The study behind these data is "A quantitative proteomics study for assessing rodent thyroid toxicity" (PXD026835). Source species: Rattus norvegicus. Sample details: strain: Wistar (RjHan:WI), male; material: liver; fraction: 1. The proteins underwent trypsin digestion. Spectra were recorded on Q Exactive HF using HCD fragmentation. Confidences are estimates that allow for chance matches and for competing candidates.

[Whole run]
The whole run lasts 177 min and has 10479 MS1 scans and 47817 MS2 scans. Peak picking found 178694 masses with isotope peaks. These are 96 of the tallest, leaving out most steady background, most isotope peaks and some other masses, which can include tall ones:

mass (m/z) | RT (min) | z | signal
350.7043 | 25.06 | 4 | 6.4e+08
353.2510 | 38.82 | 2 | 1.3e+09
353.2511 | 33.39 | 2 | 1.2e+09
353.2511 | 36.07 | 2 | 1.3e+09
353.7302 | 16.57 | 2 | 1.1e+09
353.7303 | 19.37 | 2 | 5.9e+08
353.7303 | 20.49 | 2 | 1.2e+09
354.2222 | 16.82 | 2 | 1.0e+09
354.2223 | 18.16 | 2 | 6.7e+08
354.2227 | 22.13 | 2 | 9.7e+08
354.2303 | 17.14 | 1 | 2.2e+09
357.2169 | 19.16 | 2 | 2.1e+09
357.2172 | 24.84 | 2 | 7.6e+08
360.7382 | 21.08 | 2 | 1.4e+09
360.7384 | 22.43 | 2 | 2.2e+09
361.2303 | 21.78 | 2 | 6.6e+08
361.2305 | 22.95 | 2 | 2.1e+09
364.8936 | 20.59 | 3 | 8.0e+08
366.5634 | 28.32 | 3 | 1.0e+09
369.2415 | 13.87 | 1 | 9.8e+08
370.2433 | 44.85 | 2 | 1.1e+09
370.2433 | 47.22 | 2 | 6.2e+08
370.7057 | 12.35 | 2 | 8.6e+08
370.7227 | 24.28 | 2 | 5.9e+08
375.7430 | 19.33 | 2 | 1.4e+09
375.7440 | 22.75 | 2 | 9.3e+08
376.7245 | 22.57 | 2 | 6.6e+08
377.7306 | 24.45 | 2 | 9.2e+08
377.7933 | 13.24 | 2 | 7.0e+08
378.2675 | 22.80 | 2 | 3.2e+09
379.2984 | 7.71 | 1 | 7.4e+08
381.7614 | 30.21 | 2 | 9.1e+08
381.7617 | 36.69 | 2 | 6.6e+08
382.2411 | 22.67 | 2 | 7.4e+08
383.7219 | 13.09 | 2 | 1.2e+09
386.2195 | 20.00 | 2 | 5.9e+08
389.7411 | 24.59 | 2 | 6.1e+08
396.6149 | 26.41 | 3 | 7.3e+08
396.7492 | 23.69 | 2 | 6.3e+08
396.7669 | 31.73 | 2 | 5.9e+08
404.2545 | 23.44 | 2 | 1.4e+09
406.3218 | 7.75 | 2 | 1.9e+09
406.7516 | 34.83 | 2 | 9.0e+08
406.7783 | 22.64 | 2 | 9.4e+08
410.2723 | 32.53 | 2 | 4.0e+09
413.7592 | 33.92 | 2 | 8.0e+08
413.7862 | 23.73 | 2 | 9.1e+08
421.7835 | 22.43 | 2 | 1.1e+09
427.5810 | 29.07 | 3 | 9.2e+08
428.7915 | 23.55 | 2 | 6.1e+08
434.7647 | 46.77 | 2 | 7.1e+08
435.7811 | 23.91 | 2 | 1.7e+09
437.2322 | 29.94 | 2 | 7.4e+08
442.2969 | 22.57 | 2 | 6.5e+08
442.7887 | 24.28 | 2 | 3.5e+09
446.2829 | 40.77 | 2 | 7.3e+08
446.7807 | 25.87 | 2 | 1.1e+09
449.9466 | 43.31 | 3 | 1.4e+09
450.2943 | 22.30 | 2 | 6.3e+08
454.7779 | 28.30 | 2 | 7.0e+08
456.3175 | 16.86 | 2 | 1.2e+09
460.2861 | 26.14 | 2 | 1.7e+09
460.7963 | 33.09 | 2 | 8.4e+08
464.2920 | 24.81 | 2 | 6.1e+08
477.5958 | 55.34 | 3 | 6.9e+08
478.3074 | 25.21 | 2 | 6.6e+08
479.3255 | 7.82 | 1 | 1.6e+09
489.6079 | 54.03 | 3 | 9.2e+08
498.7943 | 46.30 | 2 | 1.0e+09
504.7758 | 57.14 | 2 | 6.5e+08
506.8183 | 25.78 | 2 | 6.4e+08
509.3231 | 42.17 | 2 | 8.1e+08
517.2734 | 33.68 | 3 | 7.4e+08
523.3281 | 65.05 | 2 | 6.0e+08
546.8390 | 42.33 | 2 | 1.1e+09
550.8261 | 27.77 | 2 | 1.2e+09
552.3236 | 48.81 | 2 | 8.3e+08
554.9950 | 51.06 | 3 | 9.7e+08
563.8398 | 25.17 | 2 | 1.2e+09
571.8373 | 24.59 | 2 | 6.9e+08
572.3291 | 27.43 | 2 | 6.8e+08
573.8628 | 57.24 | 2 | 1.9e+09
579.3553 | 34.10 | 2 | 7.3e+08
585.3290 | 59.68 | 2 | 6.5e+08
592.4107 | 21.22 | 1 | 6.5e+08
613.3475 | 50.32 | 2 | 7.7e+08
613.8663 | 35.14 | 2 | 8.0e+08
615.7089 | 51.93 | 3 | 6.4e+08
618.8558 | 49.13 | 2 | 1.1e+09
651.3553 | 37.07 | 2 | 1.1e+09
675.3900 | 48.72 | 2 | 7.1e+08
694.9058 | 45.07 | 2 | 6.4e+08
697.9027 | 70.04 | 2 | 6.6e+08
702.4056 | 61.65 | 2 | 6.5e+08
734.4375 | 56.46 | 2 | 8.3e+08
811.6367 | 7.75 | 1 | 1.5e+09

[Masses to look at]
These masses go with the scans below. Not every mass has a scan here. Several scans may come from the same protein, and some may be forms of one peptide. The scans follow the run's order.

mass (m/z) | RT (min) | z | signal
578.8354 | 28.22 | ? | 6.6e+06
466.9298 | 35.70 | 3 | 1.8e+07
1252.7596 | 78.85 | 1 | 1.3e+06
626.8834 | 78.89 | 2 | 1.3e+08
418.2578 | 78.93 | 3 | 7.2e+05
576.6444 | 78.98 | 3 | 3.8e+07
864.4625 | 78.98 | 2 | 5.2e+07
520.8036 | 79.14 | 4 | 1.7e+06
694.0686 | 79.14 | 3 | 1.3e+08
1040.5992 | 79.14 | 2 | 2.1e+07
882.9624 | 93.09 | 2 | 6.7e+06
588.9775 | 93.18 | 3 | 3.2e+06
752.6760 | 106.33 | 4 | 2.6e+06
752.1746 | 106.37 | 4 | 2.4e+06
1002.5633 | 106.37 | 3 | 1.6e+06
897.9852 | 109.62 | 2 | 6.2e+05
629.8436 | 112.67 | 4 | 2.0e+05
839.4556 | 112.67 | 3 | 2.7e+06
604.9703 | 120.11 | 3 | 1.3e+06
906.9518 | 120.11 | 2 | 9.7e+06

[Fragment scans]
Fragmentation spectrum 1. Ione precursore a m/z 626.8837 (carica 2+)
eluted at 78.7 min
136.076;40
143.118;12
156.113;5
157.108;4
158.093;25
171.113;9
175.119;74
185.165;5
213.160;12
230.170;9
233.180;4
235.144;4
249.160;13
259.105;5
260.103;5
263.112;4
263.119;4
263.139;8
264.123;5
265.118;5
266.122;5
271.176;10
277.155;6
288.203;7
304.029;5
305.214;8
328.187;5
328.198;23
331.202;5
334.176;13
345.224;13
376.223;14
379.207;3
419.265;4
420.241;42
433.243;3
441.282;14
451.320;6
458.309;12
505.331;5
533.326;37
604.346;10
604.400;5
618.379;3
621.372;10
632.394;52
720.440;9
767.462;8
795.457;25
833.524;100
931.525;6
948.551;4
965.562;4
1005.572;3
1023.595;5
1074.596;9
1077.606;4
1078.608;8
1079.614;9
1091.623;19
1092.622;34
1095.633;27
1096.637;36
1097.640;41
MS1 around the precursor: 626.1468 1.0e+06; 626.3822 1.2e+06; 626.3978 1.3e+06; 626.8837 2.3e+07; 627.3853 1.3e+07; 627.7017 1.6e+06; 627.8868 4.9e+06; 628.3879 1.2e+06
What it could be:
- [TMTpro]-DIVYIGLR | 0.99
Annotated peaks:
| m/z | ion |
|---|---|
| 136.076 | Imm-Y |
| 143.118 | int IG-CO |
| 157.108 | y1-H2O |
| 158.093 | y1-NH3 |
| 171.113 | int IG |
| 175.119 | y1 |
| 185.165 | int IV-CO |
| 213.160 | int IV |
| 235.144 | int VY-CO |
| 249.160 | int YI-CO |
| 263.139 | int VY |
| 271.176 | y2-NH3 |
| 277.155 | int YI |
| 288.203 | y2 |
| 305.214 | intact tag |
| 328.198 | y3-NH3 |
| 334.176 | int YIG |
| 345.224 | y3 |
| 376.223 | int IVY |
| 420.241 | b1 |
| 433.243 | int VYIG |
| 441.282 | y4-NH3 |
| 458.309 | y4 |
| 505.331 | a2 |
| 533.326 | b2 |
| 604.346 | y5-NH3 |
| 604.400 | a3 |
| 621.372 | y5 |
| 632.394 | b3 |
| 720.440 | y6 |
| 767.462 | a4 |
| 795.457 | b4 |
| 833.524 | y7 |
| 965.562 | b6 |

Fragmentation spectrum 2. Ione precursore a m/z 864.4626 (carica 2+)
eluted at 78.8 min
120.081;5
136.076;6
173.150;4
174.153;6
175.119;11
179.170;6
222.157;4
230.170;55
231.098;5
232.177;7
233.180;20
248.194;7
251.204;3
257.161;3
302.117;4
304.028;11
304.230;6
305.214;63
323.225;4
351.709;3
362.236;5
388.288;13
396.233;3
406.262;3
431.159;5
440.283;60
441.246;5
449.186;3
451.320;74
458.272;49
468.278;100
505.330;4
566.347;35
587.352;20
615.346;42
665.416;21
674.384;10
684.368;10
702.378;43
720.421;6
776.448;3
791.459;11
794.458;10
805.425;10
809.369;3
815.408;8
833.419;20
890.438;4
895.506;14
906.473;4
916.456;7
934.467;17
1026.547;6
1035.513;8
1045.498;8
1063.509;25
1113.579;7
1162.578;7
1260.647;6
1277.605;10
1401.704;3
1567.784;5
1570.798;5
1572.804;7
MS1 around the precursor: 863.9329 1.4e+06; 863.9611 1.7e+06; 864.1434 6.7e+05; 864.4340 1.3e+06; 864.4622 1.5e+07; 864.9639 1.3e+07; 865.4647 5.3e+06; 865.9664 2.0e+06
What it could be:
- [TMTpro]-YFSMTEVDK[TMTpro] | 0.99
Annotated peaks:
| m/z | ion |
|---|---|
| 120.081 | Imm-F |
| 136.076 | Imm-Y |
| 231.098 | int TE |
| 305.214 | intact tag |
| 440.283 | a1 |
| 451.320 | y1 |
| 468.278 | b1 |
| 566.347 | y2 |
| 587.352 | a2 |
| 615.346 | b2 |
| 665.416 | y3 |
| 674.384 | a3 |
| 684.368 | b3-H2O |
| 702.378 | b3 |
| 776.448 | y4-H2O |
| 794.458 | y4 |
| 805.425 | a4 |
| 815.408 | b4-H2O |
| 833.419 | b4 |
| 895.506 | y5 |
| 906.473 | a5 |
| 916.456 | b5-H2O |
| 934.467 | b5 |
| 1026.547 | y6 |
| 1035.513 | a6 |
| 1045.498 | b6-H2O |
| 1063.509 | b6 |
| 1113.579 | y7 |
| 1162.578 | b7 |
| 1260.647 | y8 |
| 1277.605 | b8 |

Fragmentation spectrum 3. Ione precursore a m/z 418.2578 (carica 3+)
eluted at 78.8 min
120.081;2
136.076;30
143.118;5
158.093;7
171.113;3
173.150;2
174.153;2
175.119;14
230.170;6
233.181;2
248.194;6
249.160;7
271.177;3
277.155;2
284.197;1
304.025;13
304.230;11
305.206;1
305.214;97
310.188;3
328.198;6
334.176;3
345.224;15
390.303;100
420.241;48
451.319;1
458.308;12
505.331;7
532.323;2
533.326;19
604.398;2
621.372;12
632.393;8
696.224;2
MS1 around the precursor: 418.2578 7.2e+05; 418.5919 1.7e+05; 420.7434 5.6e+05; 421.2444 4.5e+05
Same neutral mass as scan 1, in a different charge state and at about the same time. The peaks in common include scan 1's b1, b2, b3, y1, y3, y4 and y5.
What it could be:
- [TMTpro]-DIVYIGLR | 0.99
Annotated peaks:
| m/z | ion |
|---|---|
| 136.076 | Imm-Y |
| 143.118 | int IG-CO |
| 158.093 | y1-NH3 |
| 171.113 | int IG |
| 175.119 | y1 |
| 249.160 | int YI-CO |
| 271.177 | y2-NH3 |
| 277.155 | int YI |
| 284.197 | int IGL |
| 305.214 | intact tag |
| 328.198 | y3-NH3 |
| 334.176 | int YIG |
| 345.224 | y3 |
| 420.241 | b1 |
| 458.308 | y4 |
| 505.331 | a2 |
| 533.326 | b2 |
| 604.398 | a3 |
| 621.372 | y5 |
| 632.393 | b3 |

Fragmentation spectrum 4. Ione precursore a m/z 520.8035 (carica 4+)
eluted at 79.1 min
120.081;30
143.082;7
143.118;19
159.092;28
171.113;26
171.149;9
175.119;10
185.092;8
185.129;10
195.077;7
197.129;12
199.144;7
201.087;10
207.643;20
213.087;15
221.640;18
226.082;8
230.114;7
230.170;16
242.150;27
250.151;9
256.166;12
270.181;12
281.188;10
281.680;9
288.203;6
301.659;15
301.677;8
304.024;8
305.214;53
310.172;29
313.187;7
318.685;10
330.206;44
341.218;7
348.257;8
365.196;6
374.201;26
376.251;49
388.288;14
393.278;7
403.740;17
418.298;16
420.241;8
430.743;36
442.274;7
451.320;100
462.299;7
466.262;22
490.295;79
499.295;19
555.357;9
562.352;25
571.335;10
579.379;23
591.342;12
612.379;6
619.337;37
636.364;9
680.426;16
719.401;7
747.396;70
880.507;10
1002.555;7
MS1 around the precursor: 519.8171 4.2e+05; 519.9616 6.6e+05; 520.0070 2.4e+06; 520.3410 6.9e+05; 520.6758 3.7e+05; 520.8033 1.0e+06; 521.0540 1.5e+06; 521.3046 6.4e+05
What it could be:
- [TMTpro]-ANEQLAAVVAETQK[TMTpro] | 0.99
Annotated peaks:
| m/z | ion |
|---|---|
| 242.150 | int AAV |
| 256.166 | int LAA |
| 270.181 | int AVV |
| 281.680 | y2-NH3(2+) |
| 305.214 | intact tag |
| 313.187 | int QLA |
| 341.218 | int AAVV |
| 348.257 | a1 |
| 376.251 | b1 |
| 451.320 | y1 |
| 462.299 | a2 |
| 490.295 | b2 |
| 562.352 | y2-NH3 |
| 579.379 | y2 |
| 591.342 | a3 |
| 619.337 | b3 |
| 680.426 | y3 |
| 719.401 | a4 |
| 747.396 | b4 |
| 880.507 | y5 |
| 1002.555 | b7 |

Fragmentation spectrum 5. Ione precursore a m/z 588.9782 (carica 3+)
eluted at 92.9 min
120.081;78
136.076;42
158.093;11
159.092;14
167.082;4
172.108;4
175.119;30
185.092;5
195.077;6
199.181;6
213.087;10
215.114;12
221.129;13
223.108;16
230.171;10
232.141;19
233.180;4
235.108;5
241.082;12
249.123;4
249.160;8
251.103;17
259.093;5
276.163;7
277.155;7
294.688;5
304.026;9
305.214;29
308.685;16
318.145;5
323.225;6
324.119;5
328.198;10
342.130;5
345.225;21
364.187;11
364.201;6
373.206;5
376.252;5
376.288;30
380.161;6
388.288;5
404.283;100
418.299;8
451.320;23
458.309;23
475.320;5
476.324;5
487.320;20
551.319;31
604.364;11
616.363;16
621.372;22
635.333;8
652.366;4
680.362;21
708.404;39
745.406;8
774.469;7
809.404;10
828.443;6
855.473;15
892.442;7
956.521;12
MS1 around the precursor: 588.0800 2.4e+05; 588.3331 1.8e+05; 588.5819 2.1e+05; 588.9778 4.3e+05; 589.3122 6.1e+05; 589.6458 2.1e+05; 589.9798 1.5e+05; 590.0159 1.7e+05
What it could be:
- [TMTpro]-VM[Oxidation]EETFSYLLGR | 0.99
Annotated peaks:
| m/z | ion |
|---|---|
| 120.081 | Imm-F |
| 136.076 | Imm-Y |
| 158.093 | y1-NH3 |
| 175.119 | y1 |
| 215.114 | y2-NH3 |
| 221.129 | int TF-CO |
| 223.108 | int SY-CO |
| 232.141 | y2 |
| 235.108 | int FS |
| 241.082 | int EE-H2O |
| 249.123 | int TF |
| 249.160 | int YL-CO |
| 251.103 | int SY |
| 259.093 | int EE |
| 277.155 | int YL |
| 305.214 | intact tag |
| 328.198 | y3-NH3 |
| 345.225 | y3 |
| 364.187 | int SYL |
| 376.288 | a1 |
| 404.283 | b1 |
| 458.309 | y4 |
| 487.320 | b2-CH4SO |
| 551.319 | b2 |
| 616.363 | b3-CH4SO |
| 621.372 | y5 |
| 652.366 | a3 |
| 680.362 | b3 |
| 708.404 | y6 |
| 745.406 | b4-CH4SO |
| 809.404 | b4 |
| 855.473 | y7 |
| 892.442 | b5-H2O |
| 956.521 | y8 |

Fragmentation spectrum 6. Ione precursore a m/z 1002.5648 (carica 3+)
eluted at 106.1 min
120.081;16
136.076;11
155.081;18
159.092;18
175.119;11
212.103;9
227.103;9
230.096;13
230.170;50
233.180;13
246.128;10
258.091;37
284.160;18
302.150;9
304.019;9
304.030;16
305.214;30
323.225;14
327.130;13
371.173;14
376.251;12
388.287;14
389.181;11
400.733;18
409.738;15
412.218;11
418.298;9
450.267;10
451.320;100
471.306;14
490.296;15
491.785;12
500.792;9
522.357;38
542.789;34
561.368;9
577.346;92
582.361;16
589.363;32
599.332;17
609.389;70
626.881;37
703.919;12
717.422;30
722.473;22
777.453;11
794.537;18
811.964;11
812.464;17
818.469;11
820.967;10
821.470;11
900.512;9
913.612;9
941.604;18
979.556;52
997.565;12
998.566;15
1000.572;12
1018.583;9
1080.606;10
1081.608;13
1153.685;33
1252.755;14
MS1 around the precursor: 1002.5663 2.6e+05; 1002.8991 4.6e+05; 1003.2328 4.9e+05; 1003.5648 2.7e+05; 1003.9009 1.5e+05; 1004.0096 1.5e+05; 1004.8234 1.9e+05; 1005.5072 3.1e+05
What it could be:
- [TMTpro]-GK[TMTpro]FPDVPGFSWVTPC[Carbamidomethyl]ISAK[TMTpro] | 0.99
Annotated peaks:
| m/z | ion |
|---|---|
| 120.081 | Imm-F |
| 155.081 | int PG |
| 159.092 | Imm-W |
| 230.096 | int PC[Carbamidomethyl]-CO |
| 258.091 | int PC[Carbamidomethyl] |
| 302.150 | int PGF |
| 305.214 | intact tag |
| 371.173 | int PC[Carbamidomethyl]I |
| 389.181 | int PGFS |
| 451.320 | y1 |
| 471.306 | b3(2+) |
| 522.357 | y2 |
| 577.346 | b5(2+) |
| 609.389 | y3 |
| 626.881 | b6(2+) |
| 703.919 | b8(2+) |
| 722.473 | y4 |
| 777.453 | b9(2+) |
| 794.537 | b2 |
| 811.964 | b10-H2O(2+) |
| 812.464 | b10-H2O(2+) iso1 |
| 820.967 | b10(2+) |
| 821.470 | b10(2+) iso1 |
| 913.612 | a3 |
| 941.604 | b3 |
| 979.556 | y6 |
| 1080.606 | y7 |
| 1081.608 | y7 iso1 |
| 1153.685 | b5 |
| 1252.755 | b6 |

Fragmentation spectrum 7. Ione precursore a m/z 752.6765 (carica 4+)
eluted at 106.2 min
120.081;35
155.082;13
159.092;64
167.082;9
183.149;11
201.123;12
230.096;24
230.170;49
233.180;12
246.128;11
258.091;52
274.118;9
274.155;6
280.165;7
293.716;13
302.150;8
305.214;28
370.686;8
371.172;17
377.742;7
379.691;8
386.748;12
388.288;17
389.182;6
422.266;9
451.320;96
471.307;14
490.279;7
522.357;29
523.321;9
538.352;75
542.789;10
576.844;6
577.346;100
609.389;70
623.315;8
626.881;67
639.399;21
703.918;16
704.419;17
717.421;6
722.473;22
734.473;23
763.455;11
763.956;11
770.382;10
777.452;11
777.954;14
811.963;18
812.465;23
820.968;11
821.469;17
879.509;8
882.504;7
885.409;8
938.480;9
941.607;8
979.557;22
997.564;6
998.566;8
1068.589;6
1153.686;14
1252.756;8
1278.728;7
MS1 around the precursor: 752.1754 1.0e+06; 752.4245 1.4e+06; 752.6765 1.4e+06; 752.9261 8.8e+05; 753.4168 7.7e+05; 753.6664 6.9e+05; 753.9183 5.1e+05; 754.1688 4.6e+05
What it could be:
- [TMTpro]-GK[TMTpro]FPDVPGFSWVTPC[Carbamidomethyl]ISAK[TMTpro] via the M+2 peak | 0.99
Annotated peaks:
| m/z | ion |
|---|---|
| 120.081 | Imm-F |
| 155.082 | int PG |
| 159.092 | Imm-W |
| 201.123 | int VT |
| 230.096 | int PC[Carbamidomethyl]-CO |
| 258.091 | int PC[Carbamidomethyl] |
| 274.118 | int SW |
| 302.150 | int PGF |
| 305.214 | intact tag |
| 371.172 | int PC[Carbamidomethyl]I |
| 389.182 | int PGFS |
| 451.320 | y1 |
| 471.307 | b3(2+) |
| 490.279 | y6(2+) |
| 522.357 | y2 |
| 577.346 | b5(2+) |
| 609.389 | y3 |
| 626.881 | b6(2+) |
| 703.918 | b8(2+) |
| 704.419 | b8(2+) iso1 |
| 722.473 | y4 |
| 777.452 | b9(2+) |
| 777.954 | b9(2+) iso1 |
| 811.963 | b10-H2O(2+) |
| 812.465 | b10-H2O(2+) iso1 |
| 820.968 | b10(2+) |
| 821.469 | b10(2+) iso1 |
| 882.504 | y5 |
| 941.607 | b3 |
| 979.557 | y6 |
| 1153.686 | b5 |
| 1252.756 | b6 |

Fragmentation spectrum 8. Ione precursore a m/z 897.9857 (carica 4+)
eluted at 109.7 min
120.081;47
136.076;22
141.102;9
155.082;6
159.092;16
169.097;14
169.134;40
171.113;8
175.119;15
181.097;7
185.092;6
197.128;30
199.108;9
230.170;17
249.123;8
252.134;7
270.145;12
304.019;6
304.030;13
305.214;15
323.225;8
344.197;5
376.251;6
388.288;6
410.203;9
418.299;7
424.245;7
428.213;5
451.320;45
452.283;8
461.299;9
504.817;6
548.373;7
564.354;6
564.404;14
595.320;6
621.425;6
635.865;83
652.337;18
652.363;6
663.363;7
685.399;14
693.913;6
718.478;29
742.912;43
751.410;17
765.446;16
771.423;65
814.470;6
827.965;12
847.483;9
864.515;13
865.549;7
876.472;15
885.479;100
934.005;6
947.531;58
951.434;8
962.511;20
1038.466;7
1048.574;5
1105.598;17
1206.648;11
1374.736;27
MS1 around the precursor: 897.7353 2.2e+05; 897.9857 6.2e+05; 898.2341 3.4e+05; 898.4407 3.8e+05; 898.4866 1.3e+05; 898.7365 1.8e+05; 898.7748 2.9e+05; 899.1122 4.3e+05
What it could be:
- [TMTpro]-RPIHLSFDVDGLDPVFTPATGTPVVGGLSYR via the M+1 peak | 0.99
Annotated peaks:
| m/z | ion |
|---|---|
| 120.081 | Imm-F |
| 136.076 | Imm-Y |
| 141.102 | int PA-CO |
| 169.097 | int PA |
| 169.134 | int PV-CO |
| 171.113 | int GL |
| 175.119 | y1 |
| 181.097 | int TP-H2O |
| 197.128 | int PV |
| 199.108 | int TP |
| 249.123 | int FT |
| 252.134 | int TPA-H2O |
| 270.145 | int TPA |
| 305.214 | intact tag |
| 344.197 | int PVF |
| 424.245 | b8(3+) |
| 428.213 | int PATGT |
| 461.299 | b5(2+) |
| 504.817 | b6(2+) |
| 595.320 | y5 |
| 635.865 | b8(2+) |
| 652.337 | y6 |
| 685.399 | b9(2+) |
| 742.912 | b10(2+) |
| 751.410 | y7 |
| 771.423 | b11(2+) |
| 827.965 | b12(2+) |
| 876.472 | b13-H2O(2+) |
| 885.479 | b13(2+) |
| 934.005 | b14(2+) |
| 947.531 | y9 |
| 1048.574 | y10 |
| 1105.598 | y11 |
| 1206.648 | y12 |
| 1374.736 | y14 |

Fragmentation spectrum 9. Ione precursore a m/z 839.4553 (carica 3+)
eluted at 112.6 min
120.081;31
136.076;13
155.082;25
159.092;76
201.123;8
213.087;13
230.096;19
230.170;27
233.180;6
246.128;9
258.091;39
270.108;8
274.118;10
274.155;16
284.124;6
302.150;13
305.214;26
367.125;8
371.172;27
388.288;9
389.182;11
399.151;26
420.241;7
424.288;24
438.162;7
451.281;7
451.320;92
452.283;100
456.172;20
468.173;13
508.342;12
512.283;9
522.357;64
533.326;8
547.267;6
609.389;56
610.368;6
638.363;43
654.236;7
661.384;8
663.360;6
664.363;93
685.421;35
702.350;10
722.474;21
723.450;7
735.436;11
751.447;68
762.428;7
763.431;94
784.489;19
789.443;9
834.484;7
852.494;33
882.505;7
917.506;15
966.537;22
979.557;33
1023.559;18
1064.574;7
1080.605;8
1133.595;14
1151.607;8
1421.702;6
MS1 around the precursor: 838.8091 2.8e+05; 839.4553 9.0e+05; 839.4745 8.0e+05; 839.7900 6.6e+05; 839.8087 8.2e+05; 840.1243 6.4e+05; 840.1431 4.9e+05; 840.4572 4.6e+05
Against scan 6, this peptide measures about 489.33 Da lighter. Recurring here: that scan's y1, y2, y3, y4, y6 and y7. Shifted by that mass: scan 6's b3 to 452.283 (b1 here), b5 to 664.363 (b3 here), b6 to 763.431 (b4 here).
What it could be:
- [TMTpro]-FPDVPGFSWVTPC[Carbamidomethyl]ISAK[TMTpro] | 0.99
Annotated peaks:
| m/z | ion |
|---|---|
| 120.081 | Imm-F |
| 155.082 | int PG |
| 159.092 | Imm-W |
| 201.123 | int VT |
| 213.087 | int PD |
| 230.096 | int PC[Carbamidomethyl]-CO |
| 258.091 | int PC[Carbamidomethyl] |
| 274.118 | int SW |
| 302.150 | int PGF |
| 305.214 | intact tag |
| 389.182 | int PGFS |
| 424.288 | a1 |
| 451.320 | y1 |
| 452.283 | b1 |
| 522.357 | y2 |
| 609.389 | y3 |
| 664.363 | b3 |
| 722.474 | y4 |
| 735.436 | a4 |
| 763.431 | b4 |
| 882.505 | y5 |
| 917.506 | b6 |
| 979.557 | y6 |
| 1064.574 | b7 |
| 1080.605 | y7 |
| 1133.595 | b8-H2O |
| 1151.607 | b8 |
Likely also present: [TMTpro]-FWITNGPDADVLVVYAK[TMTpro] (3+, m/z 839.47): b2 638.363, y3 685.421, b3 751.447, y4 784.489, b4 852.494, b5 966.537, b6 1023.559, b10 1421.702

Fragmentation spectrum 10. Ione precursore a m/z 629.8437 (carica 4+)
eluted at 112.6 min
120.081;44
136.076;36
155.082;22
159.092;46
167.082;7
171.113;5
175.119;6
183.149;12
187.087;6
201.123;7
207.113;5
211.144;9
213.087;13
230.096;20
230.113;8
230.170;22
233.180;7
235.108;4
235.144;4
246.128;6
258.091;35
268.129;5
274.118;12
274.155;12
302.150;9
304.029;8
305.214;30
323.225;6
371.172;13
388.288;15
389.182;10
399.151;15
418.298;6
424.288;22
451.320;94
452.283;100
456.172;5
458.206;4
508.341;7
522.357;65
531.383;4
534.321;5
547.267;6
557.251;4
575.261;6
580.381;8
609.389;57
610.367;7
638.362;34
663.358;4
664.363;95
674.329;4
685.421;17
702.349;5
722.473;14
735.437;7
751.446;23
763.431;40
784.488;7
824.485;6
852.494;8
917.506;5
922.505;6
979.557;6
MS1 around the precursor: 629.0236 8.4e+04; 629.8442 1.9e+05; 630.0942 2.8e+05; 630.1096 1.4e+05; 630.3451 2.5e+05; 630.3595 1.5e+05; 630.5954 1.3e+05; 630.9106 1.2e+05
The same neutral mass as scan 9, at another charge and at about the same time. Shared peaks include that scan's b3, b4, b6, y1, y2, y3, y4 and y6.
What it could be:
- [TMTpro]-FPDVPGFSWVTPC[Carbamidomethyl]ISAK[TMTpro] | 0.99
Annotated peaks:
| m/z | ion |
|---|---|
| 120.081 | Imm-F |
| 155.082 | int PG |
| 159.092 | Imm-W |
| 201.123 | int VT |
| 207.113 | int FS-CO |
| 213.087 | int PD |
| 230.096 | int PC[Carbamidomethyl]-CO |
| 235.108 | int FS |
| 258.091 | int PC[Carbamidomethyl] |
| 274.118 | int SW |
| 302.150 | int PGF |
| 305.214 | intact tag |
| 371.172 | int PC[Carbamidomethyl]I |
| 389.182 | int PGFS |
| 424.288 | a1 |
| 451.320 | y1 |
| 452.283 | b1 |
| 458.206 | int VTPC[Carbamidomethyl] |
| 522.357 | y2 |
| 575.261 | int PGFSW |
| 609.389 | y3 |
| 664.363 | b3 |
| 674.329 | int PGFSWV |
| 722.473 | y4 |
| 735.437 | a4 |
| 763.431 | b4 |
| 917.506 | b6 |
| 979.557 | y6 |

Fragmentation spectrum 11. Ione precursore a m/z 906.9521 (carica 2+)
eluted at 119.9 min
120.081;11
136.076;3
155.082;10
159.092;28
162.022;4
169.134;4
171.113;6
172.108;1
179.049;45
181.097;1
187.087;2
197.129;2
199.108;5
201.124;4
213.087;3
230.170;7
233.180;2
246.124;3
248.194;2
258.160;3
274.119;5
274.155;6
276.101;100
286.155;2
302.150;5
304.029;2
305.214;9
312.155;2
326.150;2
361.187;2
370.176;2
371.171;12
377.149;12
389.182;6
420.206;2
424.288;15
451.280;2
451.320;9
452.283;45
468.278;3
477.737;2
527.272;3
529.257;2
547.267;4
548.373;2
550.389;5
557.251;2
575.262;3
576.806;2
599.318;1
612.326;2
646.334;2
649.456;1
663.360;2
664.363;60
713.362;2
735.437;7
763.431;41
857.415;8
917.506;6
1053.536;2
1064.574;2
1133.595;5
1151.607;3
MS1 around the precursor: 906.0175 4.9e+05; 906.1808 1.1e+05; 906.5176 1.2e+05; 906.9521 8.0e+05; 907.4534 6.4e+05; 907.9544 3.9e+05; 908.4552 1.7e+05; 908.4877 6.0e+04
Against scan 9, this peptide measures about 703.45 Da lighter. Shared peaks include scan 9's b1, b3, b4, b6, b7 and b8. Shifted by that mass: that scan's y5 to 179.049 (y1 here), y6 to 276.101 (y2 here), y7 to 377.149 (y3 here).
What it could be:
- [TMTpro]-FPDVPGFSWVTPC[Carbamidomethyl] | 0.99
Annotated peaks:
| m/z | ion |
|---|---|
| 120.081 | Imm-F |
| 155.082 | int PG |
| 159.092 | Imm-W |
| 169.134 | int VP-CO |
| 171.113 | int TP-CO |
| 179.049 | y1 |
| 181.097 | int TP-H2O |
| 197.129 | int VP |
| 199.108 | int TP |
| 201.124 | int VT |
| 213.087 | int PD |
| 246.124 | int SW-CO |
| 258.160 | int WV-CO |
| 274.119 | int SW |
| 276.101 | y2 |
| 286.155 | int WV |
| 302.150 | int PGF |
| 305.214 | intact tag |
| 312.155 | int PDV |
| 377.149 | y3 |
| 389.182 | int PGFS |
| 424.288 | a1 |
| 452.283 | b1 |
| 575.262 | int PGFSW |
| 664.363 | b3 |
| 735.437 | a4 |
| 763.431 | b4 |
| 917.506 | b6 |
| 1064.574 | b7 |
| 1133.595 | b8-H2O |
| 1151.607 | b8 |

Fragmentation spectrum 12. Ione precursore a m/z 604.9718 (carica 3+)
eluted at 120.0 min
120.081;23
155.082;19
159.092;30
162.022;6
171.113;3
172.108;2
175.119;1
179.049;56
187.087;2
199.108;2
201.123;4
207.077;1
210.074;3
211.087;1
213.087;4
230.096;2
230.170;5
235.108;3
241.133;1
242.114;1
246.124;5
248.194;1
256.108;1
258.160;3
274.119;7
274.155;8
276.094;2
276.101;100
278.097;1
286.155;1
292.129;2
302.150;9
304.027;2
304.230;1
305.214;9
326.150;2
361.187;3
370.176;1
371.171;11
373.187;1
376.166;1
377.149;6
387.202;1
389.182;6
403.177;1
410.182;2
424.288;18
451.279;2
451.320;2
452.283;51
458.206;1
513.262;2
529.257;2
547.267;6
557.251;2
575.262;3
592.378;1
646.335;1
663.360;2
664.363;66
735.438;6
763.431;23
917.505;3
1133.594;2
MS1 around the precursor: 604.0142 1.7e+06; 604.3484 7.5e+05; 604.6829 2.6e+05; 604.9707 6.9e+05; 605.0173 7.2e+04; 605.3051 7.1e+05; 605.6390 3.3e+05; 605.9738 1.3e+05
Same neutral mass as scan 11, in a different charge state and at about the same time. Recurring here: scan 11's b1, b3, b4, b6, y1, y2 and y3.
What it could be:
- [TMTpro]-FPDVPGFSWVTPC[Carbamidomethyl] | 0.99
Annotated peaks:
| m/z | ion |
|---|---|
| 120.081 | Imm-F |
| 155.082 | int PG |
| 159.092 | Imm-W |
| 171.113 | int TP-CO |
| 179.049 | y1 |
| 199.108 | int TP |
| 201.123 | int VT |
| 213.087 | int PD |
| 235.108 | int FS |
| 246.124 | int SW-CO |
| 256.108 | int SW-H2O |
| 258.160 | int WV-CO |
| 274.119 | int SW |
| 276.101 | y2 |
| 286.155 | int WV |
| 292.129 | int GFS |
| 302.150 | int PGF |
| 305.214 | intact tag |
| 373.187 | int SWV |
| 377.149 | y3 |
| 387.202 | int WVT |
| 389.182 | int PGFS |
| 424.288 | a1 |
| 452.283 | b1 |
| 458.206 | y4-H2O |
| 575.262 | int PGFSW |
| 664.363 | b3 |
| 735.438 | a4 |
| 763.431 | b4 |
| 917.505 | b6 |
| 1133.594 | b8-H2O |

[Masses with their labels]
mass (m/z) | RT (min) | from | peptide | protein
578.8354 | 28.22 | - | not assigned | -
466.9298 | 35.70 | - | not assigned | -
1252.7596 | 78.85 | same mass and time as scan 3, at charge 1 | [TMTpro]-DIVYIGLR | Arg1
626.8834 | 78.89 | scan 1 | [TMTpro]-DIVYIGLR | Arg1
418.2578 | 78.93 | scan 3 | [TMTpro]-DIVYIGLR | Arg1
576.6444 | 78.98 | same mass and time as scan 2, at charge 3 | [TMTpro]-YFSMTEVDK[TMTpro] | Arg1
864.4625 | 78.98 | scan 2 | [TMTpro]-YFSMTEVDK[TMTpro] | Arg1
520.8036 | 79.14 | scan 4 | [TMTpro]-ANEQLAAVVAETQK[TMTpro] | Arg1
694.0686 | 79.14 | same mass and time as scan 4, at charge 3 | [TMTpro]-ANEQLAAVVAETQK[TMTpro] | Arg1
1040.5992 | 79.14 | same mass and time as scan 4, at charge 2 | [TMTpro]-ANEQLAAVVAETQK[TMTpro] | Arg1
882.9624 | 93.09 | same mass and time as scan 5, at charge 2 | [TMTpro]-VM[Oxidation]EETFSYLLGR | Arg1
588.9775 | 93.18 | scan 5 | [TMTpro]-VM[Oxidation]EETFSYLLGR | Arg1
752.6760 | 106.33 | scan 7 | [TMTpro]-GK[TMTpro]FPDVPGFSWVTPC[Carbamidomethyl]ISAK[TMTpro] via the M+2 peak | Arg1
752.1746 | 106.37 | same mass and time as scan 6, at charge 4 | [TMTpro]-GK[TMTpro]FPDVPGFSWVTPC[Carbamidomethyl]ISAK[TMTpro] | Arg1
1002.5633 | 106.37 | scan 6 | [TMTpro]-GK[TMTpro]FPDVPGFSWVTPC[Carbamidomethyl]ISAK[TMTpro] | Arg1
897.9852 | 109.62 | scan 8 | [TMTpro]-RPIHLSFDVDGLDPVFTPATGTPVVGGLSYR via the M+1 peak | Arg1
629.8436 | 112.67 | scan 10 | [TMTpro]-FPDVPGFSWVTPC[Carbamidomethyl]ISAK[TMTpro] | Arg1
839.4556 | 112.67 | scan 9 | [TMTpro]-FPDVPGFSWVTPC[Carbamidomethyl]ISAK[TMTpro] | Arg1
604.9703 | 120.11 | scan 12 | [TMTpro]-FPDVPGFSWVTPC[Carbamidomethyl] | Arg1
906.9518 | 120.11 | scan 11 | [TMTpro]-FPDVPGFSWVTPC[Carbamidomethyl] | Arg1

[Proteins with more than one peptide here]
- Scans 1, 2, 3, 4, 5, 6, 7, 8, 9, 10, 11 and 12: 8 peptides of Arginase-1 (Arg1, P07824). These scans cover residues 76-89, 154-180, 197-205, 211-222 and 225-255 of its 323 residues.